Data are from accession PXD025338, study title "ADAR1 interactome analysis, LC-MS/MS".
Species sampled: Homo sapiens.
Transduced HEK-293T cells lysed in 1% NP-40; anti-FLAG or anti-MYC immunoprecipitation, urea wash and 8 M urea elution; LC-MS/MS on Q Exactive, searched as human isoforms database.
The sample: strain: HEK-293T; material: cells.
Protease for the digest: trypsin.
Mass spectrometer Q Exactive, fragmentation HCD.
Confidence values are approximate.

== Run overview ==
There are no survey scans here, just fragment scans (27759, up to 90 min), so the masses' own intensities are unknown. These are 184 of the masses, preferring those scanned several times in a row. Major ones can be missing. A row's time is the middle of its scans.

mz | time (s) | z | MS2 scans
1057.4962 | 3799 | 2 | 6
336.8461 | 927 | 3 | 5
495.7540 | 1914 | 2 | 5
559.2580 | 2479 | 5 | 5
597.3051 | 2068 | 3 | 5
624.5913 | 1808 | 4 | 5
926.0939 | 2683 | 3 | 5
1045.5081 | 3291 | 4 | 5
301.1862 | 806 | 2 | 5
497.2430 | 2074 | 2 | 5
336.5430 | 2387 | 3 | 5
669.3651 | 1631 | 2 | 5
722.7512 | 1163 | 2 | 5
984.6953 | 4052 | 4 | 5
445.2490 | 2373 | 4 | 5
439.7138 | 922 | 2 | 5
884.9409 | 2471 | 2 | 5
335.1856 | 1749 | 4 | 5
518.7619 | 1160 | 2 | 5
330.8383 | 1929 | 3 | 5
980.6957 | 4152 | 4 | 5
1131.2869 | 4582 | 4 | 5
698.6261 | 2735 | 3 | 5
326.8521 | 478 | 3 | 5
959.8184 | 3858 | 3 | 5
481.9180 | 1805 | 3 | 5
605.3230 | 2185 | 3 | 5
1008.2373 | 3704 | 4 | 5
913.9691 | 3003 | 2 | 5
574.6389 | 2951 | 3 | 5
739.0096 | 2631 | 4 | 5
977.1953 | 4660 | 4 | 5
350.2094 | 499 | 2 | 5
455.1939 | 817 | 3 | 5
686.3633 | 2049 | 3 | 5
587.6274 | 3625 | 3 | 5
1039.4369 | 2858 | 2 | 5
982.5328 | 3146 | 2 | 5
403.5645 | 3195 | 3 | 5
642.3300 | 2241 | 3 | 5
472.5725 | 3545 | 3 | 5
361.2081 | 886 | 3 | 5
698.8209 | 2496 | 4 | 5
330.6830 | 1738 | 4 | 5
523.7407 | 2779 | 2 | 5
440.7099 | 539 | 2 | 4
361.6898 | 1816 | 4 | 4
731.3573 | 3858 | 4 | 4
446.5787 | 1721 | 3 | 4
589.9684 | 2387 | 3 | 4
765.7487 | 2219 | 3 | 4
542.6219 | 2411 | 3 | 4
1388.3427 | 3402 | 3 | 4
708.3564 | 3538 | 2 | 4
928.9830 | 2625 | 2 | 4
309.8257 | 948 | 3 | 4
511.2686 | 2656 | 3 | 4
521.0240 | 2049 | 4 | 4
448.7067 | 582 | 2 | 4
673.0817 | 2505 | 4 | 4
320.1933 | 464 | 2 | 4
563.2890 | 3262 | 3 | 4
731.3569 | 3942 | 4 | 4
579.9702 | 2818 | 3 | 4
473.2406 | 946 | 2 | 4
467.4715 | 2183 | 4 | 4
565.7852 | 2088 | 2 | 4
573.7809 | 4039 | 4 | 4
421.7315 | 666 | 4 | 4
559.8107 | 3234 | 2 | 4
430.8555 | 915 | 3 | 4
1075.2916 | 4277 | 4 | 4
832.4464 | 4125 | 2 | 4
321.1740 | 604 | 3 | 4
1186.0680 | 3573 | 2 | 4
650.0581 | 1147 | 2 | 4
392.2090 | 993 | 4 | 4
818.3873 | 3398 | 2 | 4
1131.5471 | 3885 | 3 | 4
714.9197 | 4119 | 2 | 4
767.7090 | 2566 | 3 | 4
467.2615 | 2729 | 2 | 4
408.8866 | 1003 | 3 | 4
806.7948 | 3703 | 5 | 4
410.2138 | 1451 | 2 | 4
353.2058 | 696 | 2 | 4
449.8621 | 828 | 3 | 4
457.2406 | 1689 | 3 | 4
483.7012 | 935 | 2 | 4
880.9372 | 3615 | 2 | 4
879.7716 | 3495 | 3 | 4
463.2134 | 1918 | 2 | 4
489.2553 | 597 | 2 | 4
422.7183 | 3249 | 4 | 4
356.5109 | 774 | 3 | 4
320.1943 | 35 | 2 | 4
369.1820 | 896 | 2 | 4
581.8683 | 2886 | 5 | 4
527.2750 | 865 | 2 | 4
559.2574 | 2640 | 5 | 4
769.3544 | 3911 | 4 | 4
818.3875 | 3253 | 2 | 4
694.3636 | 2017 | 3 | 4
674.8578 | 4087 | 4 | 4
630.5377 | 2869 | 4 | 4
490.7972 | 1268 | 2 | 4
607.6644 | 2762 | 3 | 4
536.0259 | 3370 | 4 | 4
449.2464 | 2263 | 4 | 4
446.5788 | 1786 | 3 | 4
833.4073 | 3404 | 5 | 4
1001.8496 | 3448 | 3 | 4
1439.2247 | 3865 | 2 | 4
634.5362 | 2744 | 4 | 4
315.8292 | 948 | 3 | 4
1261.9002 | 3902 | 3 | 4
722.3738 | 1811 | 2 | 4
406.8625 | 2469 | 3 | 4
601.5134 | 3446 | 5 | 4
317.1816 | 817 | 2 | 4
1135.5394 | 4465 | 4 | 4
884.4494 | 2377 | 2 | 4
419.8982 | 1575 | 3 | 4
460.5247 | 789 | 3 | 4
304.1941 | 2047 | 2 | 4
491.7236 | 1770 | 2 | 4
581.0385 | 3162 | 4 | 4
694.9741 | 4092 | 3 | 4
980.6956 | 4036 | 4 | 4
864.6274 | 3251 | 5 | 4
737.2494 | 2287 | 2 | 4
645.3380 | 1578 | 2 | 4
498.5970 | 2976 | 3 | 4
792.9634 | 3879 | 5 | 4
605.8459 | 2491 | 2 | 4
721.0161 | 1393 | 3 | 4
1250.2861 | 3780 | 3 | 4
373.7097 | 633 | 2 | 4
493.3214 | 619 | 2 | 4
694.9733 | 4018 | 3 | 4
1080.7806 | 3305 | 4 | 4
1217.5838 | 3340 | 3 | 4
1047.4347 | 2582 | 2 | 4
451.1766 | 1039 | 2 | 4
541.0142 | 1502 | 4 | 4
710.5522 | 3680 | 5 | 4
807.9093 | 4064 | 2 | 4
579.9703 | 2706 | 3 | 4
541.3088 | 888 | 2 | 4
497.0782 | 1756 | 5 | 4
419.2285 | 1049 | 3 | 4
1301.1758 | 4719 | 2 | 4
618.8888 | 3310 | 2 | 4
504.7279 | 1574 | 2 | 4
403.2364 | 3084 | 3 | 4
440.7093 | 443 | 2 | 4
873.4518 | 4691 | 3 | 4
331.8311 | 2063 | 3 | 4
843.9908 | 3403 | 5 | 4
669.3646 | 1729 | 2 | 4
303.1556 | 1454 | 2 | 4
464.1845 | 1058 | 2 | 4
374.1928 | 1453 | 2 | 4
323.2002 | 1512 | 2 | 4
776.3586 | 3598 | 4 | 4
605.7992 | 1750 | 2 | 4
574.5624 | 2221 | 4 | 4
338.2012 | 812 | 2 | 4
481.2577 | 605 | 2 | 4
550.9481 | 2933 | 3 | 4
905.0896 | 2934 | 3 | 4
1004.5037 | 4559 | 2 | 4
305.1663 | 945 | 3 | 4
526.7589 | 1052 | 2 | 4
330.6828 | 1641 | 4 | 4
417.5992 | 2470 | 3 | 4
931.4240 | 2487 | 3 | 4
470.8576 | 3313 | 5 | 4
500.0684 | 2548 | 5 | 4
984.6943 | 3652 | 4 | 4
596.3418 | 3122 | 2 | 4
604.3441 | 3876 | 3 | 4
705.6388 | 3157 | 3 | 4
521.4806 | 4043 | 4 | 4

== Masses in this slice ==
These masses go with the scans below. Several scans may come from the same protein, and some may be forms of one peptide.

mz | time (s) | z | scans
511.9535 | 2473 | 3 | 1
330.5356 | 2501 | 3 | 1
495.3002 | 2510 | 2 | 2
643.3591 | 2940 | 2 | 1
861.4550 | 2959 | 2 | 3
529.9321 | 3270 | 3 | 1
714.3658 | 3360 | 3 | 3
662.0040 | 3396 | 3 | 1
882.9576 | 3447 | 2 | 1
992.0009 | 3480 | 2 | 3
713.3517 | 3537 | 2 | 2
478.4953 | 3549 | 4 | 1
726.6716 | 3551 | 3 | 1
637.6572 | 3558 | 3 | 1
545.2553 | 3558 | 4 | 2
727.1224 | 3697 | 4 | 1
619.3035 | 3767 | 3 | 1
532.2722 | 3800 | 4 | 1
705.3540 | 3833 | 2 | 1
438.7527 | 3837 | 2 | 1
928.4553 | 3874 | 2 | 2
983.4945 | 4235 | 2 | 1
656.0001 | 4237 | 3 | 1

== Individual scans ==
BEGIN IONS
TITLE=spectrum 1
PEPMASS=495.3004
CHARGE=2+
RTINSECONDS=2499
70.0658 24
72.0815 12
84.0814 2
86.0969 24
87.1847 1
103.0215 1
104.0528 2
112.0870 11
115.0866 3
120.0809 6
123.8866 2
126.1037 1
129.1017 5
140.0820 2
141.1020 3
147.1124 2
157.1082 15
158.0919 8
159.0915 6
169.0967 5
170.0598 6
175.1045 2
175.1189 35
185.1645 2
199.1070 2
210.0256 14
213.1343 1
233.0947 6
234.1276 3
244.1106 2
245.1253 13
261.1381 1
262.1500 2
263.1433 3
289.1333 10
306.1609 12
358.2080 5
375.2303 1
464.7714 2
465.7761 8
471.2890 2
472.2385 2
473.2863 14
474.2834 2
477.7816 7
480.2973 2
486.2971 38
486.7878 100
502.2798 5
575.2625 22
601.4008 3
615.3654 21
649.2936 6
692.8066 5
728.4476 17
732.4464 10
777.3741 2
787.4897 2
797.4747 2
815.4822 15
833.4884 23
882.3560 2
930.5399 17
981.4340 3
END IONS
Peaks accounted for: y1 +R 175.1189 | y2 +S 262.1500 | y3 +L 375.2303 | y5 +LL 601.4008 | y6 +M 732.4464 | y7 +T 833.4884 | b4 502.2798 | b5 +L 615.3654 | b6 +L 728.4476 | b7 +S 815.4822 | y1-18 157.1082 | y1-17 158.0919 | y2-17 245.1253 | y3-17 358.2080 | y4-17 471.2890 | b7-18 797.4747 | a4 474.2834 | a7 787.4897 | prec-18(2+) 486.2971 | prec-17(2+) 486.7878 | TM internal 233.0947 | imm. L/I 86.0969 | imm. M 104.0528 | imm. R-17 112.0870
Call: RTMLLLSR
Reliability: 99%
Protein: Double-stranded RNA-specific adenosine deaminase (ADAR, P55265)

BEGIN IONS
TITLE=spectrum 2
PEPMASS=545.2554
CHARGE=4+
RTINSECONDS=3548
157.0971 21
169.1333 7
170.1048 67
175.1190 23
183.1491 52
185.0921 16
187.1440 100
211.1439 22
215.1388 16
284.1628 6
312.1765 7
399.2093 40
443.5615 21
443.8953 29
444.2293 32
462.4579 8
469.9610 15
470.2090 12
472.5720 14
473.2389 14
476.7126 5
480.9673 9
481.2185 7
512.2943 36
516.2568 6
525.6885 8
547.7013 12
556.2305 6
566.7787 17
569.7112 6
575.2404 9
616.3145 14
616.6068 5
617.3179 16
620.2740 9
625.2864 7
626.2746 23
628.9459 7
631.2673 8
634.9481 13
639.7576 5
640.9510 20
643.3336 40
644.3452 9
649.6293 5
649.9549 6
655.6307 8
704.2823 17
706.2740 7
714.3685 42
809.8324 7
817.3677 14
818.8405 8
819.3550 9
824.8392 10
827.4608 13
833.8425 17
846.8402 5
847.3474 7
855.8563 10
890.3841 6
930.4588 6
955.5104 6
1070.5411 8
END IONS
Peaks accounted for: y1 +R 175.1190 | y2 +H 312.1765 | y3 +S 399.2093 | y4 +L 512.2943 | y5 +M 643.3336 | y6 +A 714.3685 | y7 +I 827.4608 | y8 +Q 955.5104 | y11(2+) +FHD[Cation:Fe] 704.2823 | b2 +TL 215.1388 | b15-18(2+) 824.8392 | a2 187.1440 | QIAM internal 444.2293
Call: TLPLTGSTFHDQIAMLSHR plus an iron(III) ion in place of three protons (+52.911 Da), site not determined
Reliability: 90%
Protein: Double-stranded RNA-specific adenosine deaminase (ADAR, P55265)

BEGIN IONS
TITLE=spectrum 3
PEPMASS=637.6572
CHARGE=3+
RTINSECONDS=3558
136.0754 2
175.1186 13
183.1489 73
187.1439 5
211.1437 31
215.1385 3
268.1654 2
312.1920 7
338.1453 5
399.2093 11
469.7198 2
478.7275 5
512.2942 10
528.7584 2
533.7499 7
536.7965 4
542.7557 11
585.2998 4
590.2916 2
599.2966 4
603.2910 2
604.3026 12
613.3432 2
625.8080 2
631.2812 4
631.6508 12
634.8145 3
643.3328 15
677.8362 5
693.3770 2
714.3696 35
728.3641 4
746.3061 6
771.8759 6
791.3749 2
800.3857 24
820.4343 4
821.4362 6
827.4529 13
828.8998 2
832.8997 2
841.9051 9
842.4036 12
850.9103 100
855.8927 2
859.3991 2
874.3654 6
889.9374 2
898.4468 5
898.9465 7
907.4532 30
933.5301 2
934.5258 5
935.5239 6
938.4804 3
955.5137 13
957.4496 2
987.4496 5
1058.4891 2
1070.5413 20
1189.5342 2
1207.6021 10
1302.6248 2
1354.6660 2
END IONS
Relative to scan 2, the neutral mass is about 267.04 Da lighter. Shared peaks include that scan's y1, y3, y4, y5, y6, y7 and y8.
Peaks accounted for: y1 +R 175.1186 | y3 +SH 399.2093 | y4 +L 512.2942 | y5 +M 643.3328 | y6 +A 714.3696 | y7 +I 827.4529 | y8 +Q 955.5137 | y9 +D 1070.5413 | y10 +H 1207.6021 | y10(2+) 604.3026 | y11 +F 1354.6660 | y11(2+) 677.8362 | y12(2+) +T 728.3641 | y13(2+) +S 771.8759 | y15(2+) +TG 850.9103 | y16(2+) +L 907.4532 | b2 +PL 211.1437 | b3 +T 312.1920 | b9(2+) 478.7275 | b10(2+) +Q 542.7557 | b11(2+) +I 599.2966 | b12(2+) +A 634.8145 | y8-17 938.4804 | y15-18(2+) 841.9051 | y15-17(2+) 842.4036 | y16-18(2+) 898.4468 | y16-17(2+) 898.9465 | b9-18(2+) 469.7198 | b10-18(2+) 533.7499 | b11-18(2+) 590.2916 | b12-18(2+) 625.8080 | a2 183.1489 | prec-18(3+) 631.6508 | LT-28 internal 187.1439 | LT internal 215.1385
Call: PLTGSTFHDQIAMLSHR
Reliability: 99%
Protein: Double-stranded RNA-specific adenosine deaminase (ADAR, P55265)

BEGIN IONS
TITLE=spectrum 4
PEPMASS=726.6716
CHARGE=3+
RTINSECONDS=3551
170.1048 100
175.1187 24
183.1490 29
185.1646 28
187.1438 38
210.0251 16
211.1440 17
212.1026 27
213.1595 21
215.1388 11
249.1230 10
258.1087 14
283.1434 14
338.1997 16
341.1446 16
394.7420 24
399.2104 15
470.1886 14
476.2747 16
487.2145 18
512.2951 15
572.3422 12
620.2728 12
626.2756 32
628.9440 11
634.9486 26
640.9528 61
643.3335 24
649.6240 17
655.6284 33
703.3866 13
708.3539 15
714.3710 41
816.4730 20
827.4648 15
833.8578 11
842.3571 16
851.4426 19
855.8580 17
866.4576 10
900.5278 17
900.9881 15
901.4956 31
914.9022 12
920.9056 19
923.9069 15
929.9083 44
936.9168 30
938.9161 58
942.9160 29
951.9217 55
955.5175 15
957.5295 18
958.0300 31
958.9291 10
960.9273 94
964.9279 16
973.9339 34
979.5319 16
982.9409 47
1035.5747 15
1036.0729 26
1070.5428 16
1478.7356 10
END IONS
Peaks accounted for: y1 +R 175.1187 | y3 +SH 399.2104 | y4 +L 512.2951 | y5 +M 643.3335 | y6 +A 714.3710 | y8 +QI 955.5175 | b2 +TL 215.1388 | b15(2+) 833.8578 | a2 187.1438
Call: TLPLTGSTFHDQIAMLSHR with an iron(III) ion in place of three protons (+52.911 Da) (unlocalised)
Reliability: 40%
Alternative assignments: anything else (confidence 60%)
Protein: Double-stranded RNA-specific adenosine deaminase (ADAR, P55265), if the peptide is right

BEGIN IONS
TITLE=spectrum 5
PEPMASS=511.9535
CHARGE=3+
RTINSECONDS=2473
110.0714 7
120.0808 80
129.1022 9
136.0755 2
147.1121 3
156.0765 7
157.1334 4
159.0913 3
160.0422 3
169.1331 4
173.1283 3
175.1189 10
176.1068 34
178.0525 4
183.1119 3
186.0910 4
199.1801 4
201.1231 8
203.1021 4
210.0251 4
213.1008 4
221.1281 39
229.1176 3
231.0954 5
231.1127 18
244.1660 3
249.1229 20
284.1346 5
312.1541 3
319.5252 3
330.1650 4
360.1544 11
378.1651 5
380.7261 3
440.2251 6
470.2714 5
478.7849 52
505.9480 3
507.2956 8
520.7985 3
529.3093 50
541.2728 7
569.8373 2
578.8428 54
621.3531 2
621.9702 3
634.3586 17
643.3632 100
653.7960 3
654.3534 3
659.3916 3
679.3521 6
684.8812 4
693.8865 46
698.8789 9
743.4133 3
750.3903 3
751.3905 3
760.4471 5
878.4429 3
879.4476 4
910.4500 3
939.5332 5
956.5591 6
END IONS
Peaks accounted for: y1 +R 175.1189 | y6 659.3916 | y7 +T 760.4471 | y7(2+) 380.7261 | y9 +PV 956.5591 | y9(2+) 478.7849 | y10(2+) +T 529.3093 | y11(2+) +V 578.8428 | y12(2+) +E 643.3632 | y13(2+) +T 693.8865 | b2 +FT 249.1229 | b3 +E 378.1651 | y7-17 743.4133 | y9-17 939.5332 | y9-17(2+) 470.2714 | y10-17(2+) 520.7985 | y11-18(2+) 569.8373 | y12-18(2+) 634.3586 | y13-18(2+) 684.8812 | b2-18 231.1127 | b3-18 360.1544 | a2 221.1281 | prec-18(3+) 505.9480 | VT-28 internal 173.1283 | VT-18 internal 183.1119 | VT internal 201.1231 | TE-28 internal 203.1021 | EV internal 229.1176 | TE internal 231.0954 | TEV-18 internal 312.1541 | TEV internal 330.1650 | imm. F 120.0808
Call: FTEVTPVTGASLRR
Reliability: 99%
Protein: Double-stranded RNA-specific adenosine deaminase (ADAR, P55265)

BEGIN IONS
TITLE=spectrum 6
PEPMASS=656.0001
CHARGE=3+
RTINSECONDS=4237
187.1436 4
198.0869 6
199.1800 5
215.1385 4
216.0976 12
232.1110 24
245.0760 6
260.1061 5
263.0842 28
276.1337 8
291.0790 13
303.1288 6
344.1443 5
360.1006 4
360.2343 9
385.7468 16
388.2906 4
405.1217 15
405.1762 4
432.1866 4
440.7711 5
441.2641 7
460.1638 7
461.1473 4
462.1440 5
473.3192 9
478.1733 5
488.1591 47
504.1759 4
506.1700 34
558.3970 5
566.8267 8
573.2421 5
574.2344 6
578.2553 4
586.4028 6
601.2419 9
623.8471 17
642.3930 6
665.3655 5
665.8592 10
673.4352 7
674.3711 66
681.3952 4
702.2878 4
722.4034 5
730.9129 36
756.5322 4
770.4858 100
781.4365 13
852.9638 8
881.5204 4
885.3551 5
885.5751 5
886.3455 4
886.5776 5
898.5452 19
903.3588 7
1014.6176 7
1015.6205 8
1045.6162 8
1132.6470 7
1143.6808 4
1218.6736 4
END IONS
Peaks accounted for: y3 +GRK 360.2343 | y4 +L 473.3192 | y5 +L 586.4028 | y6 +S 673.4352 | y7 +P 770.4858 | y7(2+) 385.7468 | y8 +Q 898.5452 | y9 +F 1045.6162 | y10 +S 1132.6470 | y10(2+) 566.8267 | y11(2+) +N 623.8471 | y12(2+) +T 674.3711 | y13(2+) +L 730.9129 | y14(2+) +T 781.4365 | b2 +C[Pyro-carbamidomethyl]F 291.0790 | b3 +N 405.1217 | b4 +T 506.1700 | y8-17 881.5204 | y8-18(2+) 440.7711 | y8-17(2+) 441.2641 | y12-18(2+) 665.3655 | y12-17(2+) 665.8592 | y13-17(2+) 722.4034 | b4-18 488.1591 | b5-18 601.2419 | b6-18 702.2878 | b8-18 903.3588 | a2 263.0842 | a4 478.1733 | TL-28 internal 187.1436 | NT-18 internal 198.0869 | TL internal 215.1385 | NT internal 216.0976 | FQ internal 276.1337 | TNS internal 303.1288
Call: C[Pyro-carbamidomethyl]FNTLTNSFQPSLLGRK
Reliability: 75%
Alternative assignments: anything else (confidence 25%)
Protein: Double-stranded RNA-specific adenosine deaminase (ADAR, P55265), if the peptide is right

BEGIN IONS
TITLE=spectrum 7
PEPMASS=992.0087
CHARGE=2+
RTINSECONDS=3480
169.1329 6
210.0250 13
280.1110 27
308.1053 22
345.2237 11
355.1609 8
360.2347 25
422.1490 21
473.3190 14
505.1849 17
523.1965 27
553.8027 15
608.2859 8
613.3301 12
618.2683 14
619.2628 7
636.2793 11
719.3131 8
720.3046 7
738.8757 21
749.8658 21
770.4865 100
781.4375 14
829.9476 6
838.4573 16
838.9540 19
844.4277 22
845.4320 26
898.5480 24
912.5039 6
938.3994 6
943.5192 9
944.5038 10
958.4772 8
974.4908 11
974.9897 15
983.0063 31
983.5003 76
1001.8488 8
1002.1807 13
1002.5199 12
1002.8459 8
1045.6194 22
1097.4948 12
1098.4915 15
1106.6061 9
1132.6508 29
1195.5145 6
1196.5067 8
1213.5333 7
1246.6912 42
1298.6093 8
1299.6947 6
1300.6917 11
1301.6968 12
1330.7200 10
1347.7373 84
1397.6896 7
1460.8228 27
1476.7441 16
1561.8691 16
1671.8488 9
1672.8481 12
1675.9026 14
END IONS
Peaks accounted for: y3 +GRK 360.2347 | y4 +L 473.3190 | y7 +PSL 770.4865 | y8 +Q 898.5480 | y9 +F 1045.6194 | y10 +S 1132.6508 | y11 +N 1246.6912 | y12 +T 1347.7373 | y13 +L 1460.8228 | y14 +T 1561.8691 | y14(2+) 781.4375 | y15 +N 1675.9026 | y15(2+) 838.4573 | b2 +C[Carbamidomethyl]F 308.1053 | b3 +N 422.1490 | b4 +T 523.1965 | b5 +L 636.2793 | b8 +TNS 938.3994 | b10 +FQ 1213.5333 | y12-17 1330.7200 | y15-17(2+) 829.9476 | b4-18 505.1849 | b5-18 618.2683 | b6-18 719.3131 | b6-17 720.3046 | b10-18 1195.5145 | b10-17 1196.5067 | a2 280.1110 | a5 608.2859 | prec-18(2+) 983.0063 | prec-17(2+) 983.5003 | y15(2+) M+1 838.9540
Call: C[Carbamidomethyl]FNTLTNSFQPSLLGRK
Reliability: 99%
Protein: Double-stranded RNA-specific adenosine deaminase (ADAR, P55265)

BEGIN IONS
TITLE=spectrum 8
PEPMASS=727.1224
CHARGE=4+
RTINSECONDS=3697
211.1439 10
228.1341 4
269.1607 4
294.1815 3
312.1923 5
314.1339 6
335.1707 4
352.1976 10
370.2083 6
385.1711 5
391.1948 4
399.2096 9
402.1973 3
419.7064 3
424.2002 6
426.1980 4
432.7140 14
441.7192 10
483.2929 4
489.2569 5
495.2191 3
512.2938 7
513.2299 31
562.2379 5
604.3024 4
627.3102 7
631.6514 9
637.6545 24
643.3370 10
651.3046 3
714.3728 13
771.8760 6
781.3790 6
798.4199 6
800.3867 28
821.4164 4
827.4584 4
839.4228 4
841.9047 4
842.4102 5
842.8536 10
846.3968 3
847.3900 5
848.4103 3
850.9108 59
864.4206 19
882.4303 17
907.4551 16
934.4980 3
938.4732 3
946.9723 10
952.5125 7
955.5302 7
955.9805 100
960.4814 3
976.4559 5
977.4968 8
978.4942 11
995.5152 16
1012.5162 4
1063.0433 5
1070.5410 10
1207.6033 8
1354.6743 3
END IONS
Relative to scan 3, the neutral mass is about 994.51 Da heavier. Recurring here: that scan's y7, y9, y10, y10(2+), y11, y13(2+), y15(2+) and y16(2+).
Peaks accounted for: y3 +SHR 399.2096 | y4 +L 512.2938 | y5 +M 643.3370 | y6 +A 714.3728 | y7 +I 827.4584 | y9 +DQ 1070.5410 | y10 +H 1207.6033 | y10(2+) 604.3024 | y11 +F 1354.6743 | y13(2+) +ST 771.8760 | y14(2+) +G 800.3867 | y15(2+) +T 850.9108 | y16(2+) +L 907.4551 | y17(2+) +P 955.9805 | y17(3+) 637.6545 | y18(2+) +L 1012.5162 | y19(2+) +T 1063.0433 | y21(3+) +PK[Carbamyl] 798.4199 | b3 +SPE 314.1339 | b4 +A 385.1711 | b5 +Q 513.2299 | b7 +PK[Carbamyl] 781.3790 | b7(2+) 391.1948 | b8 +T 882.4303 | b8(2+) 441.7192 | b9 +L 995.5152 | y15-18(2+) 841.9047 | y17-18(2+) 946.9723 | b5-18 495.2191 | b8-18 864.4206 | b8-18(2+) 432.7140 | b9-18 977.4968 | b9-17 978.4942 | b9-18(2+) 489.2569 | LP internal 211.1439 | PK[Carbamyl] internal 269.1607 | TLP-18 internal 294.1815 | TLP internal 312.1923 | PK[Carbamyl]T-18 internal 352.1976 | PK[Carbamyl]T internal 370.2083 | PEAQ internal 426.1980 | PK[Carbamyl]TL internal 483.2929 | y15-18(2+) M+1 842.4102
Call: SPEAQPK[Carbamyl]TLPLTGSTFHDQIAMLSHR
Reliability: 85%
Alternative assignments: anything else (confidence 15%)
Protein: Double-stranded RNA-specific adenosine deaminase (ADAR, P55265)

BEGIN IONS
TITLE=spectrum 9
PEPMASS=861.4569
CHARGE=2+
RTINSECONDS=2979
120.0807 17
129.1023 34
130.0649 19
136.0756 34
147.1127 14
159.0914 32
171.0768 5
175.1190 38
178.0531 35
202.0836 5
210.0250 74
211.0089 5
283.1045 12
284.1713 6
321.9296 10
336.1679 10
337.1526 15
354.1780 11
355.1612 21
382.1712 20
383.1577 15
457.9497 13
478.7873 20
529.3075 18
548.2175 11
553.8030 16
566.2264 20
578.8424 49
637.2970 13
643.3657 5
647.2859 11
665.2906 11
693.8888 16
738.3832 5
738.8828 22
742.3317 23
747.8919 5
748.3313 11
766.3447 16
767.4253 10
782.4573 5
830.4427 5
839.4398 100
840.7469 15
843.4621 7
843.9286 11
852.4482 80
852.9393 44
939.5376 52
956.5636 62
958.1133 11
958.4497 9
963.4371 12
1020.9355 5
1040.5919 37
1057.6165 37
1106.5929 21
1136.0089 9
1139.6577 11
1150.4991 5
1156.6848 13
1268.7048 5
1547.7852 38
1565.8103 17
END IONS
Relative to scan 5, the neutral mass is about 188.06 Da heavier. The peaks in common include that scan's y1, y9, y9(2+), y10(2+), y11(2+), y12(2+) and y13(2+). Shifted by that mass: that scan's b3 to 566.2264 (b5 here).
Peaks accounted for: y1 +R 175.1190 | y9 956.5636 | y9(2+) 478.7873 | y10 +T 1057.6165 | y10(2+) 529.3075 | y11 +V 1156.6848 | y11(2+) 578.8424 | y12(2+) +E 643.3657 | y13(2+) +T 693.8888 | y14(2+) +F 767.4253 | b5 566.2264 | b6 +V 665.2906 | b7 +T 766.3447 | b15 1547.7852 | y9-17 939.5376 | y10-17 1040.5919 | y11-17 1139.6577 | y12-17 1268.7048 | b5-18 548.2175 | b6-18 647.2859 | b7-18 748.3313 | a6 637.2970 | prec-18(2+) 852.4482 | prec-17(2+) 852.9393 | imm. F 120.0807
Call: MGFTEVTPVTGASLRR
Reliability: 90%
Protein: Double-stranded RNA-specific adenosine deaminase (ADAR, P55265)

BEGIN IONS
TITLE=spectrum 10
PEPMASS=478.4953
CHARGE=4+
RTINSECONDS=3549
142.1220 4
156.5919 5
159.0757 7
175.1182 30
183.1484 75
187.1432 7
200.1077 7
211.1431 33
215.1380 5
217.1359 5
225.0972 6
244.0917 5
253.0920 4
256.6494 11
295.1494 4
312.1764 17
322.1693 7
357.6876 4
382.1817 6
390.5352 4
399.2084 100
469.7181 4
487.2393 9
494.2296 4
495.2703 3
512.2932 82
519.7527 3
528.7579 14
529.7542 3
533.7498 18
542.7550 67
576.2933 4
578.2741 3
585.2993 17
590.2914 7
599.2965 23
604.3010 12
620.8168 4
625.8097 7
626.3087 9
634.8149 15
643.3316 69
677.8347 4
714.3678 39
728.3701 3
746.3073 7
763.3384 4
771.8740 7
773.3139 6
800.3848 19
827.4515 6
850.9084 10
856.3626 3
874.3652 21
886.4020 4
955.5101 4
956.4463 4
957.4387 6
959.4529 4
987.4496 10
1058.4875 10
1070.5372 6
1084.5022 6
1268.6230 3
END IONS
The same neutral mass as scan 3, at another charge and at about the same time. The peaks in common include that scan's y6, y7, y8, y9, y10(2+), y11(2+), y13(2+) and y15(2+).
Peaks accounted for: y1 +R 175.1182 | y2 +H 312.1764 | y2(2+) 156.5919 | y3 +S 399.2084 | y3(2+) 200.1077 | y4 +L 512.2932 | y4(2+) 256.6494 | y5 +M 643.3316 | y5(2+) 322.1693 | y6 +A 714.3678 | y6(2+) 357.6876 | y7 +I 827.4515 | y8 +Q 955.5101 | y9 +D 1070.5372 | y10(2+) +H 604.3010 | y11(2+) +F 677.8347 | y13(2+) +ST 771.8740 | y15(2+) +TG 850.9084 | b2 +PL 211.1431 | b9 956.4463 | b10 +Q 1084.5022 | b10(2+) 542.7550 | b11(2+) +I 599.2965 | b12 +A 1268.6230 | b12(2+) 634.8149 | b15(2+) +MLS 800.3848 | y2-17 295.1494 | y3-17 382.1817 | y4-17 495.2703 | y5-17 626.3087 | b9-18(2+) 469.7181 | b10-18(2+) 533.7498 | b11-18(2+) 590.2914 | b12-18(2+) 625.8097 | a2 183.1484 | TG internal 159.0757 | LT-28 internal 187.1432 | LT internal 215.1380 | SH internal 225.0972 | DQ internal 244.0917 | HD internal 253.0920
Call: PLTGSTFHDQIAMLSHR
Reliability: 99%
Protein: Double-stranded RNA-specific adenosine deaminase (ADAR, P55265)

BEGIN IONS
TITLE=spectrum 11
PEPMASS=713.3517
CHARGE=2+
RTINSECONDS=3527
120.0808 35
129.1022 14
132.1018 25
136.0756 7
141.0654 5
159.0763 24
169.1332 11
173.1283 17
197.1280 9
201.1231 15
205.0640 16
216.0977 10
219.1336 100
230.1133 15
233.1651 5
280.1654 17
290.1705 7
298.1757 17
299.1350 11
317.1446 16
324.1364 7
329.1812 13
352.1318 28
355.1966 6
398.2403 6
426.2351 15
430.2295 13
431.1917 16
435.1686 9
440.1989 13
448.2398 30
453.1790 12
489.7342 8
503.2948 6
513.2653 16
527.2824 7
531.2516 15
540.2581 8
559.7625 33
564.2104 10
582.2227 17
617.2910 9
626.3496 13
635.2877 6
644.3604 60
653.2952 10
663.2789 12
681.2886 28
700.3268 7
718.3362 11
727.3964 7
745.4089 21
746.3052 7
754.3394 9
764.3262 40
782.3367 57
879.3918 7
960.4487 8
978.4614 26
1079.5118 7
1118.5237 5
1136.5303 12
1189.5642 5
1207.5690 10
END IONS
Peaks accounted for: y1 +L 132.1018 | y2 +S 219.1336 | y3 +A 290.1705 | y5 +TG 448.2398 | y7 +PV 644.3604 | y8 +T 745.4089 | b2 +M[Oxidation]G 205.0640 | b3 +F 352.1318 | b4 +T 453.1790 | b5 +E 582.2227 | b6 +V 681.2886 | b7 +T 782.3367 | b8 +P 879.3918 | b9 +V 978.4614 | b10 +T 1079.5118 | b11 +G 1136.5303 | b12 +A 1207.5690 | y2-18 201.1231 | y4-18 329.1812 | y5-18 430.2295 | y7-18 626.3496 | y8-18 727.3964 | b2-64 141.0654 | b4-18 435.1686 | b5-18 564.2104 | b6-64 617.2910 | b6-18 663.2789 | b7-64 718.3362 | b7-18 764.3262 | b9-18 960.4487 | b11-18 1118.5237 | b12-18 1189.5642 | a3 324.1364 | a6 653.2952 | a7 754.3394 | TG internal 159.0763 | PV-28 internal 169.1332 | PV internal 197.1280 | GAS internal 216.0977 | TGA internal 230.1133 | VTP-18 internal 280.1654 | VTP internal 298.1757 | TGAS internal 317.1446 | PVTG internal 355.1966 | PVTGA internal 426.2351 | PVTGAS internal 513.2653 | imm. F 120.0808
Call: M[Oxidation]GFTEVTPVTGASL
Reliability: 99%
Protein: Double-stranded RNA-specific adenosine deaminase (ADAR, P55265)

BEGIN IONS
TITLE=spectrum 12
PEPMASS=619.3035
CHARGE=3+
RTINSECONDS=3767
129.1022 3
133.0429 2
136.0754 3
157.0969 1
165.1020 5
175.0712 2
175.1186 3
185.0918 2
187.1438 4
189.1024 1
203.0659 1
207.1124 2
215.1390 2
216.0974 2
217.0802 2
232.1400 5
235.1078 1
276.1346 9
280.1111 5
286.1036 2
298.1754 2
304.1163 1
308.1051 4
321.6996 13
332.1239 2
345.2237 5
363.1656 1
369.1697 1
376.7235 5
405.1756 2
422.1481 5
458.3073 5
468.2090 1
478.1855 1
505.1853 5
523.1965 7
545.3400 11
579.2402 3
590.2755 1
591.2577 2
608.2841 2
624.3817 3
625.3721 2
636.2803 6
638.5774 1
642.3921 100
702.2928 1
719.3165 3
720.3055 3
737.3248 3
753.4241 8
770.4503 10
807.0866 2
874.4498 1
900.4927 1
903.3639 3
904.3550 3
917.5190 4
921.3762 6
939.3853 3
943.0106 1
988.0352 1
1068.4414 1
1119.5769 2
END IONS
Relative to scan 7, the neutral mass is about 127.11 Da lighter. Recurring here: scan 7's b2, b3, b4 and b5. Moved by the same mass: that scan's y11 to 1119.5769 (y10 here).
Peaks accounted for: y1 +R 175.1186 | y2 +G 232.1400 | y3 +L 345.2237 | y4 +L 458.3073 | y5 +S 545.3400 | y6 +P 642.3921 | y6(2+) 321.6996 | y7 +Q 770.4503 | y8 +F 917.5190 | y10 +N[Deamidated]S 1119.5769 | b2 +C[Carbamidomethyl]F 308.1051 | b3 +N 422.1481 | b4 +T 523.1965 | b5 +L 636.2803 | b6 +T 737.3248 | b8 +N[Deamidated]S 939.3853 | y6-18 624.3817 | y7-17 753.4241 | y7-18(2+) 376.7235 | y8-17 900.4927 | b4-18 505.1853 | b6-18 719.3165 | b6-17 720.3055 | b8-18 921.3762 | b9-18 1068.4414 | a1 133.0429 | a2 280.1111 | a5 608.2841 | PS-28 internal 157.0969 | N[Deamidated]S-28 internal 175.0712 | PS internal 185.0918 | TL-28 internal 187.1438 | N[Deamidated]S internal 203.0659 | SF-28 internal 207.1124 | TL internal 215.1390 | NT internal 216.0974 | TN[Deamidated] internal 217.0802 | SF internal 235.1078 | FQ internal 276.1346 | PSL internal 298.1754 | FNT internal 363.1656
Call: C[Carbamidomethyl]FNTLTN[Deamidated]SFQPSLLGR
Reliability: 95%
Protein: Double-stranded RNA-specific adenosine deaminase (ADAR, P55265)

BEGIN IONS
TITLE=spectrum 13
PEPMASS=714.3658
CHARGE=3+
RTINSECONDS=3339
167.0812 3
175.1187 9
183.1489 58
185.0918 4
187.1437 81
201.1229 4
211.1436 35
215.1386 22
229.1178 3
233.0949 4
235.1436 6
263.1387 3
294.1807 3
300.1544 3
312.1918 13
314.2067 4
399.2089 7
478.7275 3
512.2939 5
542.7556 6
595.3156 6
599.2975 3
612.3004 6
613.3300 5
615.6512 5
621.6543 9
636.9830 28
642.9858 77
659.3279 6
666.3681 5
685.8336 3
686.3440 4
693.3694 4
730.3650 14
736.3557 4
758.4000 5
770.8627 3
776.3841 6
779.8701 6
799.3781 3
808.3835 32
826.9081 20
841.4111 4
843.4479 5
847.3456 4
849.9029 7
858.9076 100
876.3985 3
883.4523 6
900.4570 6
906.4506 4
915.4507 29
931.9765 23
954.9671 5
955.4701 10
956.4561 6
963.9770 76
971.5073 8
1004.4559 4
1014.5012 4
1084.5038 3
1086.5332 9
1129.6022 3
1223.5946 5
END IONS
Relative to scan 2, this peptide measures about 36.92 Da lighter. Recurring here: that scan's b2, y1, y3 and y4. Moved by the same mass, divided by the ion's charge: scan 2's y11(2+) to 685.8336.
Peaks accounted for: y1 +R 175.1187 | y3 +SH 399.2089 | y4 +L 512.2939 | y5 +M[Oxidation] 659.3279 | y6 +A 730.3650 | y7 +I 843.4479 | y8 +Q 971.5073 | y9 +D 1086.5332 | y10 +H 1223.5946 | y10(2+) 612.3004 | y11(2+) +F 685.8336 | y12(2+) +T 736.3557 | y13(2+) +S 779.8701 | y14(2+) +G 808.3835 | y15(2+) +T 858.9076 | y17(2+) +PL 963.9770 | y17(3+) 642.9858 | b2 +TL 215.1386 | b3 +P 312.1918 | b17(2+) 915.4507 | y6-64 666.3681 | y13-18(2+) 770.8627 | y14-64(2+) 776.3841 | y14-18(2+) 799.3781 | y15-64(2+) 826.9081 | y15-18(2+) 849.9029 | y17-64(2+) 931.9765 | y17-18(2+) 954.9671 | y17-17(2+) 955.4701 | b3-18 294.1807 | b17-18(2+) 906.4506 | a2 187.1437 | LP-28 internal 183.1489 | LS internal 201.1229 | LP internal 211.1436
Call: TLPLTGSTFHDQIAM[Oxidation]LSHR
Reliability: 99%
Protein: Double-stranded RNA-specific adenosine deaminase (ADAR, P55265)

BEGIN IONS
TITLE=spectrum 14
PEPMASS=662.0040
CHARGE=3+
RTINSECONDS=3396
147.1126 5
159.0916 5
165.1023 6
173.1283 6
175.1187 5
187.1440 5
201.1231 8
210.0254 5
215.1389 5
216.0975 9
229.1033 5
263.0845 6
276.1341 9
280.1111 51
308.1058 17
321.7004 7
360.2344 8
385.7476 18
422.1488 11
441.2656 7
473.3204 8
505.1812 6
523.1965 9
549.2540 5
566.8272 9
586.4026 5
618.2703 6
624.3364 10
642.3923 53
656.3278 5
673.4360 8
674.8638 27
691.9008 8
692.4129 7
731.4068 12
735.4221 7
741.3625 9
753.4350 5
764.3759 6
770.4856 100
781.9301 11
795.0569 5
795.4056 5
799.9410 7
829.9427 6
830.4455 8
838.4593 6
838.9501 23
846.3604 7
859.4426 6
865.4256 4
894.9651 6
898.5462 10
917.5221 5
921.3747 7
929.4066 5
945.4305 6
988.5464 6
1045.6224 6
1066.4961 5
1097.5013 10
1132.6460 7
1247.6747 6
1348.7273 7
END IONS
Compared with scan 7, the neutral mass is about 0.99 Da heavier. Shared peaks include that scan's b3, b4, y3, y4, y7, y8, y9 and y10. Shifted by that mass, divided by the ion's charge: that scan's y11 to 1247.6747, y12 to 1348.7273, y14(2+) to 781.9301, y15(2+) to 838.9501.
Peaks accounted for: y1 +K 147.1126 | y3 +GR 360.2344 | y4 +L 473.3204 | y5 +L 586.4026 | y6 +S 673.4360 | y7 +P 770.4856 | y7(2+) 385.7476 | y8 +Q 898.5462 | y9 +F 1045.6224 | y10 +S 1132.6460 | y10(2+) 566.8272 | y11 +N[Deamidated] 1247.6747 | y11(2+) 624.3364 | y12 +T 1348.7273 | y12(2+) 674.8638 | y13(2+) +L 731.4068 | y14(2+) +T 781.9301 | y15(2+) +N 838.9501 | b2 +C[Carbamidomethyl]F 308.1058 | b3 +N 422.1488 | b4 +T 523.1965 | y8-17(2+) 441.2656 | y15-18(2+) 829.9427 | y15-17(2+) 830.4455 | b4-18 505.1812 | b5-18 618.2703 | b8-18 921.3747 | a2 280.1111 | prec-17(3+) 656.3278 | SL-28 internal 173.1283 | TL-28 internal 187.1440 | SL internal 201.1231 | TL internal 215.1389 | NT internal 216.0975 | FQ internal 276.1341
Call: C[Carbamidomethyl]FNTLTN[Deamidated]SFQPSLLGRK
Reliability: 99%
Protein: Double-stranded RNA-specific adenosine deaminase (ADAR, P55265)

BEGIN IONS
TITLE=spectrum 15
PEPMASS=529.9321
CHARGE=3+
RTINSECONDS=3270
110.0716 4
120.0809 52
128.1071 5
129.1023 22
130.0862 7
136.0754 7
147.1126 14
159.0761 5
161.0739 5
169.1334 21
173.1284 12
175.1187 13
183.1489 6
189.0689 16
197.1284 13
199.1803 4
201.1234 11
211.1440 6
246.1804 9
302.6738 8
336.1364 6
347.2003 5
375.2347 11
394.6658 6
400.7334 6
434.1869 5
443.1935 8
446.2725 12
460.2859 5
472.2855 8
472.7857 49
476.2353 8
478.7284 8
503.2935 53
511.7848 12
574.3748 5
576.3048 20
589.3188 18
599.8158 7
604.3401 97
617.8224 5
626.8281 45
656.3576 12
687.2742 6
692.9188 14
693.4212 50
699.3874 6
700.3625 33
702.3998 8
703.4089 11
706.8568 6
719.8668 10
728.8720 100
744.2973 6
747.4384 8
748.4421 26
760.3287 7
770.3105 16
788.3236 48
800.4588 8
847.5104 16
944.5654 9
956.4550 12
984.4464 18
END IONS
Against scan 9, the neutral mass is about 134.12 Da lighter. The peaks in common include scan 9's y1. Moved by the same mass, divided by the ion's charge: scan 9's y12(2+) to 576.3048 (y11(2+) here), y13(2+) to 626.8281 (y12(2+) here), y14(2+) to 700.3625 (y13(2+) here).
Peaks accounted for: y1 +R 175.1187 | y3 +SL 375.2347 | y4 +A 446.2725 | y5 +G 503.2935 | y6 +T 604.3401 | y6(2+) 302.6738 | y7 +V 703.4089 | y8 +P 800.4588 | y8(2+) 400.7334 | y11(2+) +E[Cation:Na]VT 576.3048 | y12(2+) +T 626.8281 | y13(2+) +F 700.3625 | y14(2+) +G 728.8720 | b2 +MG 189.0689 | b3 +F 336.1364 | b6 +TE[Cation:Na]V 687.2742 | b7 +T 788.3236 | b9 +PV 984.4464 | y12-18(2+) 617.8224 | y14-18(2+) 719.8668 | b7-18 770.3105 | a2 161.0739 | a7 760.3287 | a9 956.4550 | TG internal 159.0761 | PV-28 internal 169.1334 | VT-28 internal 173.1284 | PV internal 197.1284 | VT internal 201.1234 | imm. F 120.0809
Call: MGFTEVTPVTGASLR, carrying a sodium ion in place of a proton (+21.982 Da) at an undetermined site
Reliability: 90%
Protein: Double-stranded RNA-specific adenosine deaminase (ADAR, P55265)

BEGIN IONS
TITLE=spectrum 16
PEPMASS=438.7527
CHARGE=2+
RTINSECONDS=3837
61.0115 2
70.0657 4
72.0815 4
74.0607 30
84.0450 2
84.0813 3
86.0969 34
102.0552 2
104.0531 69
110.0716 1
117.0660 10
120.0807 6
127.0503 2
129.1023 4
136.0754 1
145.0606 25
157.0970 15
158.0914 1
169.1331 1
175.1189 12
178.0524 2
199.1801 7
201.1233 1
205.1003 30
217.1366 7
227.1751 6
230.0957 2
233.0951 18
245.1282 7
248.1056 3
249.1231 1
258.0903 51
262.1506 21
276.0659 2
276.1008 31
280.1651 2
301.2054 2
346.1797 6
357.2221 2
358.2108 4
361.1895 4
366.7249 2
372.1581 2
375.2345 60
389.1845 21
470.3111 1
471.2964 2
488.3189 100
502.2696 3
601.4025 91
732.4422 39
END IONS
Relative to scan 1, this peptide measures about 113.10 Da lighter. Recurring here: scan 1's y1, y2, y3, y5 and y6. Shifted by that mass: that scan's b4 to 389.1845 (b3 here), b5 to 502.2696 (b4 here).
Peaks accounted for: y1 +R 175.1189 | y2 +S 262.1506 | y3 +L 375.2345 | y4 +L 488.3189 | y5 +L 601.4025 | y5(2+) 301.2054 | y6 +M 732.4422 | y6(2+) 366.7249 | b1 +[Carbamyl]-T 145.0606 | b2 +M 276.1008 | b3 +L 389.1845 | b4 +L 502.2696 | y1-17 158.0914 | y3-18 357.2221 | y3-17 358.2108 | y4-18 470.3111 | y4-17 471.2964 | b2-18 258.0903 | a1 117.0660 | a2 248.1056 | a3 361.1895 | LL-28 internal 199.1801 | LS internal 201.1233 | LL internal 227.1751 | imm. T 74.0607 | imm. L/I 86.0969 | imm. M 104.0531
Call: [Carbamyl]-TMLLLSR
Reliability: 90%
Protein: Double-stranded RNA-specific adenosine deaminase (ADAR, P55265)

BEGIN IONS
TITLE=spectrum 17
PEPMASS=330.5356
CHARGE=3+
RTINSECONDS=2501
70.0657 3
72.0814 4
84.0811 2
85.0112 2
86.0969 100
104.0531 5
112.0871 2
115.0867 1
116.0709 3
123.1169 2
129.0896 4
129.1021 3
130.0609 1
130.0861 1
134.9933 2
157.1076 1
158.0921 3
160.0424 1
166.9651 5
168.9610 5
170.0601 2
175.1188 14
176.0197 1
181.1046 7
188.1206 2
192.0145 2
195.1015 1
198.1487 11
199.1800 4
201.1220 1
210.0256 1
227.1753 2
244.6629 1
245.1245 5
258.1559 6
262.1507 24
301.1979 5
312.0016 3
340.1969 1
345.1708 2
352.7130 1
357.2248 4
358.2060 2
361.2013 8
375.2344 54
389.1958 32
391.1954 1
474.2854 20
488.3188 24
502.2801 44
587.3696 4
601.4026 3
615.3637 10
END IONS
The same neutral mass as scan 1, in a different charge state and at about the same time. Shared peaks include that scan's b4, b5, y1, y2, y3 and y5.
Peaks accounted for: y1 +R 175.1188 | y2 +S 262.1507 | y3 +L 375.2344 | y3(2+) 188.1206 | y4 +L 488.3188 | y4(2+) 244.6629 | y5 +L 601.4026 | b2 +RT 258.1559 | b3 +M 389.1958 | b3(2+) 195.1015 | b4 +L 502.2801 | b5 +L 615.3637 | y1-18 157.1076 | y1-17 158.0921 | y2-17 245.1245 | y3-18 357.2248 | y3-17 358.2060 | a3 361.2013 | a4 474.2854 | a5 587.3696 | LL-28 internal 199.1800 | LS internal 201.1220 | LL internal 227.1753 | imm. L/I 86.0969 | imm. M 104.0531 | imm. R-17 112.0871
Call: RTMLLLSR
Reliability: 99%
Protein: Double-stranded RNA-specific adenosine deaminase (ADAR, P55265)

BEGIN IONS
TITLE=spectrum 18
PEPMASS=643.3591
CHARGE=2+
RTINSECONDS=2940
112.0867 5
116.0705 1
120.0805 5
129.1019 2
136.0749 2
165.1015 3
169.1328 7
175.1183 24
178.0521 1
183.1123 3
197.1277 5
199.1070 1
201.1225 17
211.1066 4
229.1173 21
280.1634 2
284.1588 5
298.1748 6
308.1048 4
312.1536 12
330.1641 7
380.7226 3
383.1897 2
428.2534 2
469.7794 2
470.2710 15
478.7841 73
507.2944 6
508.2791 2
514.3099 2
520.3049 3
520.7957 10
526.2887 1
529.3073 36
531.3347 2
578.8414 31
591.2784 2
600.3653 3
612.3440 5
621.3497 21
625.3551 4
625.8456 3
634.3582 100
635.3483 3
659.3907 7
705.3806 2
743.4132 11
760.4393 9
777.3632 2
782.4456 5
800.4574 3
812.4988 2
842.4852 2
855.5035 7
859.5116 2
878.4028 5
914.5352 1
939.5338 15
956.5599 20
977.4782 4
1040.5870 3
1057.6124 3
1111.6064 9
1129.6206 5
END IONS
Relative to scan 5, this peptide measures about 248.14 Da lighter. The peaks in common include that scan's y1, y6, y7, y7(2+), y9, y9(2+), y10(2+) and y11(2+).
Peaks accounted for: y1 +R 175.1183 | y4 +SLR 531.3347 | y6 +GA 659.3907 | y7 +T 760.4393 | y7(2+) 380.7226 | y8 +V 859.5116 | y9 +P 956.5599 | y9(2+) 478.7841 | y10 +T 1057.6124 | y10(2+) 529.3073 | y11(2+) +V 578.8414 | b2 +EV 229.1173 | b3 +T 330.1641 | b5 +PV 526.2887 | b11 1111.6064 | y4-17 514.3099 | y7-17 743.4132 | y8-17 842.4852 | y9-17 939.5338 | y9-18(2+) 469.7794 | y9-17(2+) 470.2710 | y10-17 1040.5870 | y10-18(2+) 520.3049 | y10-17(2+) 520.7957 | b2-18 211.1066 | b3-18 312.1536 | b5-18 508.2791 | a2 201.1225 | prec-18(2+) 634.3582 | PV-28 internal 169.1328 | PV internal 197.1277 | TP internal 199.1070 | VTP-18 internal 280.1634 | VTP internal 298.1748 | imm. R-17 112.0867
Call: EVTPVTGASLRR
Reliability: 90%
Protein: Double-stranded RNA-specific adenosine deaminase (ADAR, P55265)

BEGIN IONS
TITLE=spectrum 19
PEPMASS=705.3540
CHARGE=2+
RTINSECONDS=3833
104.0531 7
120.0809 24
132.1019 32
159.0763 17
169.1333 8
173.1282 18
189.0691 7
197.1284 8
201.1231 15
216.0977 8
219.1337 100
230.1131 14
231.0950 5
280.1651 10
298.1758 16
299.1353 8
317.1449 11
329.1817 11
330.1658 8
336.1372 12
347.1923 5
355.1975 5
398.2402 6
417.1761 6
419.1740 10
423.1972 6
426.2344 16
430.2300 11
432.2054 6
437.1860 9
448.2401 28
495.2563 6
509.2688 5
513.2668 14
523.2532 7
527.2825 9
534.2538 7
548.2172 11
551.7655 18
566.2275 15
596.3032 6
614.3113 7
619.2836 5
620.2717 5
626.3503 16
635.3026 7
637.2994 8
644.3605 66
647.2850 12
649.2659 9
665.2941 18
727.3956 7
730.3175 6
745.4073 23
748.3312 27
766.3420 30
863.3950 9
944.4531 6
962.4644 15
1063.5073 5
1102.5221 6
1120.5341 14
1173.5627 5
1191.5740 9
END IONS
Against scan 11, the neutral mass is about 16.00 Da lighter. Recurring here: that scan's y1, y2, y5, y7 and y8. Moved by the same mass: scan 11's b2 to 189.0691, b3 to 336.1372, b4 to 437.1860, b5 to 566.2275, b6 to 665.2941.
Peaks accounted for: y1 +L 132.1019 | y2 +S 219.1337 | y4 +GA 347.1923 | y5 +T 448.2401 | y7 +PV 644.3605 | y8 +T 745.4073 | b2 +MG 189.0691 | b3 +F 336.1372 | b4 +T 437.1860 | b5 +E 566.2275 | b6 +V 665.2941 | b7 +T 766.3420 | b8 +P 863.3950 | b9 +V 962.4644 | b10 +T 1063.5073 | b11 +G 1120.5341 | b12 +A 1191.5740 | y2-18 201.1231 | y4-18 329.1817 | y5-18 430.2300 | y7-18 626.3503 | y8-18 727.3956 | b4-18 419.1740 | b5-18 548.2172 | b6-18 647.2850 | b7-18 748.3312 | b9-18 944.4531 | b11-18 1102.5221 | b12-18 1173.5627 | a6 637.2994 | TG internal 159.0763 | PV-28 internal 169.1333 | PV internal 197.1284 | GAS internal 216.0977 | TGA internal 230.1131 | TE internal 231.0950 | VTP-18 internal 280.1651 | VTP internal 298.1758 | TGAS internal 317.1449 | TEV internal 330.1658 | PVTG internal 355.1975 | PVTGA internal 426.2344 | PVTGAS internal 513.2668 | imm. M 104.0531 | imm. F 120.0809
Call: MGFTEVTPVTGASL
Reliability: 98%
Protein: Double-stranded RNA-specific adenosine deaminase (ADAR, P55265)

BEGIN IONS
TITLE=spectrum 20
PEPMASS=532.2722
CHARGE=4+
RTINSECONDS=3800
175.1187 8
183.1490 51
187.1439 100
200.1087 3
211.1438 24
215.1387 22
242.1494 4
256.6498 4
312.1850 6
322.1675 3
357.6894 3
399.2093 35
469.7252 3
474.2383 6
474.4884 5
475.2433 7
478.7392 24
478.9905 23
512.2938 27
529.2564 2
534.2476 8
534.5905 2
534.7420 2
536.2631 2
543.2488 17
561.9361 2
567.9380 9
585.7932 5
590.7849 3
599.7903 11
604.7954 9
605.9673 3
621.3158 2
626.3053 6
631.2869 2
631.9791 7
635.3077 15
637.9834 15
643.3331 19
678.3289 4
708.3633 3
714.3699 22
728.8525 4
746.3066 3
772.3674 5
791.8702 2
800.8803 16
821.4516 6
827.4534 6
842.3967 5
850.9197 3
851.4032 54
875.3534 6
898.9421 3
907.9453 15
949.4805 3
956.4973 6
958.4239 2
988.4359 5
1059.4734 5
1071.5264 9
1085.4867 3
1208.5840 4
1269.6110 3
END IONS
Compared with scan 13, the neutral mass is about 15.02 Da lighter. Shared peaks include scan 13's b2, y1, y3 and y4. Moved by the same mass, divided by the ion's charge: that scan's b17(2+) to 907.9453, y8 to 956.4973, y9 to 1071.5264, y10 to 1208.5840, y10(2+) to 604.7954.
Peaks accounted for: y1 +R 175.1187 | y3 +SH 399.2093 | y3(2+) 200.1087 | y4 +L 512.2938 | y4(2+) 256.6498 | y5 +M 643.3331 | y5(2+) 322.1675 | y6 +A 714.3699 | y6(2+) 357.6894 | y7 +I 827.4534 | y8 +Q[Deamidated] 956.4973 | y9 +D 1071.5264 | y9(2+) 536.2631 | y10 +H 1208.5840 | y10(2+) 604.7954 | y11(2+) +F 678.3289 | y12(2+) +T 728.8525 | y13(2+) +S 772.3674 | y14(2+) +G 800.8803 | y15(2+) +T 851.4032 | y15(3+) 567.9380 | y17(3+) +PL 637.9834 | y17(4+) 478.7392 | b2 +TL 215.1387 | b11(2+) 585.7932 | b17(2+) 907.9453 | y5-17 626.3053 | y14-18(2+) 791.8702 | y15-18(2+) 842.3967 | b17-18(2+) 898.9421 | a2 187.1439 | LP-28 internal 183.1490 | LP internal 211.1438 | y17(4+) M+1 478.9905
Call: TLPLTGSTFHDQ[Deamidated]IAMLSHR
Reliability: 99%
Protein: Double-stranded RNA-specific adenosine deaminase (ADAR, P55265)

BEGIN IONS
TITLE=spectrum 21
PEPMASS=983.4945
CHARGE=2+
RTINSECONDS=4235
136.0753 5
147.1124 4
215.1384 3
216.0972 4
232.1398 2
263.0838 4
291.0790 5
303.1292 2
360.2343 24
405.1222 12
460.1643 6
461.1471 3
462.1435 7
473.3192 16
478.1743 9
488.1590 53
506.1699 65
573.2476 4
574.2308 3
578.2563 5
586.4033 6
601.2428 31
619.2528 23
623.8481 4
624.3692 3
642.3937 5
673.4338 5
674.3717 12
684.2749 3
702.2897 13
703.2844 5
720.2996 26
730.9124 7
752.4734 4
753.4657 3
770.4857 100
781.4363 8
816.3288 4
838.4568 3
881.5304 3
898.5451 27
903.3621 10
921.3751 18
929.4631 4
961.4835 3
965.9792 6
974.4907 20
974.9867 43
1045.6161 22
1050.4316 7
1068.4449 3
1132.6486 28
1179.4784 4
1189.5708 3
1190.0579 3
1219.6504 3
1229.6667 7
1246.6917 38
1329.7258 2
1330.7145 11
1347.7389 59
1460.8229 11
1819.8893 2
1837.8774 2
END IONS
Compared with scan 7, the neutral mass is about 17.03 Da lighter. The peaks in common include that scan's y8, y9, y10, y11, y12, y13, y14(2+) and y15(2+). Shifted by that mass: that scan's b2 to 291.0790, b3 to 405.1222, b4 to 506.1699, b5 to 619.2528, b8 to 921.3751.
Peaks accounted for: y1 +K 147.1124 | y3 +GR 360.2343 | y4 +L 473.3192 | y5 +L 586.4033 | y6 +S 673.4338 | y7 +P 770.4857 | y8 +Q 898.5451 | y9 +F 1045.6161 | y10 +S 1132.6486 | y11 +N 1246.6917 | y11(2+) 623.8481 | y12 +T 1347.7389 | y12(2+) 674.3717 | y13 +L 1460.8229 | y13(2+) 730.9124 | y14(2+) +T 781.4363 | y15(2+) +N 838.4568 | b2 +C[Pyro-carbamidomethyl]F 291.0790 | b3 +N 405.1222 | b4 +T 506.1699 | b5 +L 619.2528 | b6 +T 720.2996 | b8 +NS 921.3751 | b9 +F 1068.4449 | b16 1819.8893 | y7-18 752.4734 | y7-17 753.4657 | y11-17 1229.6667 | y12-18 1329.7258 | y12-17 1330.7145 | b4-18 488.1590 | b5-18 601.2428 | b6-18 702.2897 | b7-18 816.3288 | b8-18 903.3621 | b9-18 1050.4316 | b10-17 1179.4784 | a2 263.0838 | a4 478.1743 | prec-18(2+) 974.4907 | prec-17(2+) 974.9867 | TL internal 215.1384 | NT internal 216.0972 | TNS internal 303.1292
Call: C[Pyro-carbamidomethyl]FNTLTNSFQPSLLGRK
Reliability: 75%
Alternative assignments: anything else (confidence 25%)
Protein: Double-stranded RNA-specific adenosine deaminase (ADAR, P55265), if the peptide is right

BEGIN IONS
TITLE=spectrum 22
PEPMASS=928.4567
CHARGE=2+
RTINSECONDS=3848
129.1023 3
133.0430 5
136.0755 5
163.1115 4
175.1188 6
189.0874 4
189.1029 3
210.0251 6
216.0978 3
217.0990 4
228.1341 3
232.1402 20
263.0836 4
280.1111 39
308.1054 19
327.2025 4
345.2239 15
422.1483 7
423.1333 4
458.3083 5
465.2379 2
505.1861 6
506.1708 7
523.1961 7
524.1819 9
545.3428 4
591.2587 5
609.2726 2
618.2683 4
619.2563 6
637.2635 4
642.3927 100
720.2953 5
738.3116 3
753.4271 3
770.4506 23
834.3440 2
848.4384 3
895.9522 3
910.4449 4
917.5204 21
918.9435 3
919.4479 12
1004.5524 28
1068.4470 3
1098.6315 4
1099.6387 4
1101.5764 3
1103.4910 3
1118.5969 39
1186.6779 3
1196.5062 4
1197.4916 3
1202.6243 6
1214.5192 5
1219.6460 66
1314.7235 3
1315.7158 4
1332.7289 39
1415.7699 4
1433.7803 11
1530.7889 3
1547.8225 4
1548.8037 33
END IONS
Same neutral mass as scan 12, at another charge. A modification may sit on another residue here, which would move the fragments between the two sites. Shared peaks include that scan's y1, y2, y3, y4, y5, y6, y7 and y8.
Peaks accounted for: y1 +R 175.1188 | y2 +G 232.1402 | y3 +L 345.2239 | y4 +L 458.3083 | y5 +S 545.3428 | y6 +P 642.3927 | y7 +Q 770.4506 | y8 +F 917.5204 | y9 +S 1004.5524 | y10 +N 1118.5969 | y11 +T 1219.6460 | y12 +L 1332.7289 | y13 +T 1433.7803 | y14 +N[Deamidated] 1548.8037 | y15(2+) +F 848.4384 | b2 +C[Carbamidomethyl]F 308.1054 | b3 +N[Deamidated] 423.1333 | b4 +T 524.1819 | b5 +L 637.2635 | b6 +T 738.3116 | b10 1214.5192 | y7-17 753.4271 | y10-17 1101.5764 | y11-17 1202.6243 | y12-18 1314.7235 | y13-18 1415.7699 | y14-18 1530.7889 | b4-18 506.1708 | b5-18 619.2563 | b6-18 720.2953 | b7-18 834.3440 | b9-18 1068.4470 | b10-18 1196.5062 | b10-17 1197.4916 | a1 133.0430 | a2 280.1111 | a5 609.2726 | prec-18(2+) 919.4479 | TN internal 216.0978 | y12-18 M+1 1315.7158
Call: C[Carbamidomethyl]FN[Deamidated]TLTNSFQPSLLGR
Reliability: 99%
Protein: Double-stranded RNA-specific adenosine deaminase (ADAR, P55265)

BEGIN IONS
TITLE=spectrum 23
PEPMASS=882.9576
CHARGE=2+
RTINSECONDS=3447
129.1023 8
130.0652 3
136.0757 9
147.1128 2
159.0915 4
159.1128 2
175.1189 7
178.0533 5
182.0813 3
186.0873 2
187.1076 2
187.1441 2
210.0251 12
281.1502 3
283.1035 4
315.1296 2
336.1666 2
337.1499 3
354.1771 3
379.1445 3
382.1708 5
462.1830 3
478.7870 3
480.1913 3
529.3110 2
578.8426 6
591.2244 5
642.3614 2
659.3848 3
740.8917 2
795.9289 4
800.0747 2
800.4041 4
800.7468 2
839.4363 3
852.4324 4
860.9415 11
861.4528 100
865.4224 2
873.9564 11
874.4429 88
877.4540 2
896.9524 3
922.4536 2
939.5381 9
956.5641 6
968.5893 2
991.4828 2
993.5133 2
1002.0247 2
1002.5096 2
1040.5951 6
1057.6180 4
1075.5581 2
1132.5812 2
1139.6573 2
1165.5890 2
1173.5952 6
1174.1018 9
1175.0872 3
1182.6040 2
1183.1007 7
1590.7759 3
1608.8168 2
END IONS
Compared with scan 9, this peptide measures about 43.00 Da heavier. Recurring here: scan 9's y1, y9, y9(2+), y10, y10(2+) and y11(2+). Moved by the same mass: that scan's b15 to 1590.7759.
Peaks accounted for: y1 +R 175.1189 | y6 659.3848 | y9 +PVT 956.5641 | y9(2+) 478.7870 | y10 +T 1057.6180 | y10(2+) 529.3110 | y11(2+) +V 578.8426 | y15(2+) 795.9289 | b3 +[Carbamyl]-MGF 379.1445 | b4 +T 480.1913 | b15 1590.7759 | y6-17 642.3614 | y9-17 939.5381 | y10-17 1040.5951 | y11-17 1139.6573 | b4-18 462.1830 | b5-18 591.2244 | prec-18(2+) 873.9564 | prec-17(2+) 874.4429
Call: [Carbamyl]-MGFTEVTPVTGASLRR
Reliability: 85%
Alternative assignments: anything else (confidence 15%)
Protein: Double-stranded RNA-specific adenosine deaminase (ADAR, P55265)

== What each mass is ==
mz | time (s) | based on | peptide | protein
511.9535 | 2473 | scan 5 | FTEVTPVTGASLRR | ADAR
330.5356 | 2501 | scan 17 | RTMLLLSR | ADAR
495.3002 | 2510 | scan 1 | RTMLLLSR | ADAR
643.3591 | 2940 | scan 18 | EVTPVTGASLRR | ADAR
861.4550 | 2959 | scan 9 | MGFTEVTPVTGASLRR | ADAR
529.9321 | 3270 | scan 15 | MGFTEVTPVTGASLR plus a sodium ion in place of a proton (+21.982 Da), site not determined | ADAR
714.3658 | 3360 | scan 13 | TLPLTGSTFHDQIAM[Oxidation]LSHR | ADAR
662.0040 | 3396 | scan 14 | C[Carbamidomethyl]FNTLTN[Deamidated]SFQPSLLGRK | ADAR
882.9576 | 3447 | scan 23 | [Carbamyl]-MGFTEVTPVTGASLRR | ADAR
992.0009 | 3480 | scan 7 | C[Carbamidomethyl]FNTLTNSFQPSLLGRK | ADAR
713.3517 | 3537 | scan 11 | M[Oxidation]GFTEVTPVTGASL | ADAR
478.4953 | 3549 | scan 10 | PLTGSTFHDQIAMLSHR | ADAR
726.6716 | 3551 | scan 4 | TLPLTGSTFHDQIAMLSHR plus an iron(III) ion in place of three protons (+52.911 Da), site not determined (only a guess) | ADAR, if the peptide is right
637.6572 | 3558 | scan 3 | PLTGSTFHDQIAMLSHR | ADAR
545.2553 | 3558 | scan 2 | TLPLTGSTFHDQIAMLSHR plus an iron(III) ion in place of three protons (+52.911 Da), site not determined | ADAR
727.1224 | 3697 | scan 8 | SPEAQPK[Carbamyl]TLPLTGSTFHDQIAMLSHR | ADAR
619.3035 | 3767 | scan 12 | C[Carbamidomethyl]FNTLTN[Deamidated]SFQPSLLGR | ADAR
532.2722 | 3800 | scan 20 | TLPLTGSTFHDQ[Deamidated]IAMLSHR | ADAR
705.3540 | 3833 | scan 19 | MGFTEVTPVTGASL | ADAR
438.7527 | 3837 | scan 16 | [Carbamyl]-TMLLLSR | ADAR
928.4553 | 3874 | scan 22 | C[Carbamidomethyl]FN[Deamidated]TLTNSFQPSLLGR | ADAR
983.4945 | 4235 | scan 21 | C[Pyro-carbamidomethyl]FNTLTNSFQPSLLGRK (uncertain) | ADAR, if the peptide is right
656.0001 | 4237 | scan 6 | C[Pyro-carbamidomethyl]FNTLTNSFQPSLLGRK (uncertain) | ADAR, if the peptide is right

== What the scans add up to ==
- Scans 1, 2, 3, 5, 7, 8, 9, 10, 11, 12, 13, 14, 15, 16, 17, 18, 19, 20, 22 and 23: 12 peptides of Double-stranded RNA-specific adenosine deaminase (ADAR, P55265). These scans cover residues 802-867 of its 1226 residues. Scans 4, 6 and 21 may belong here too.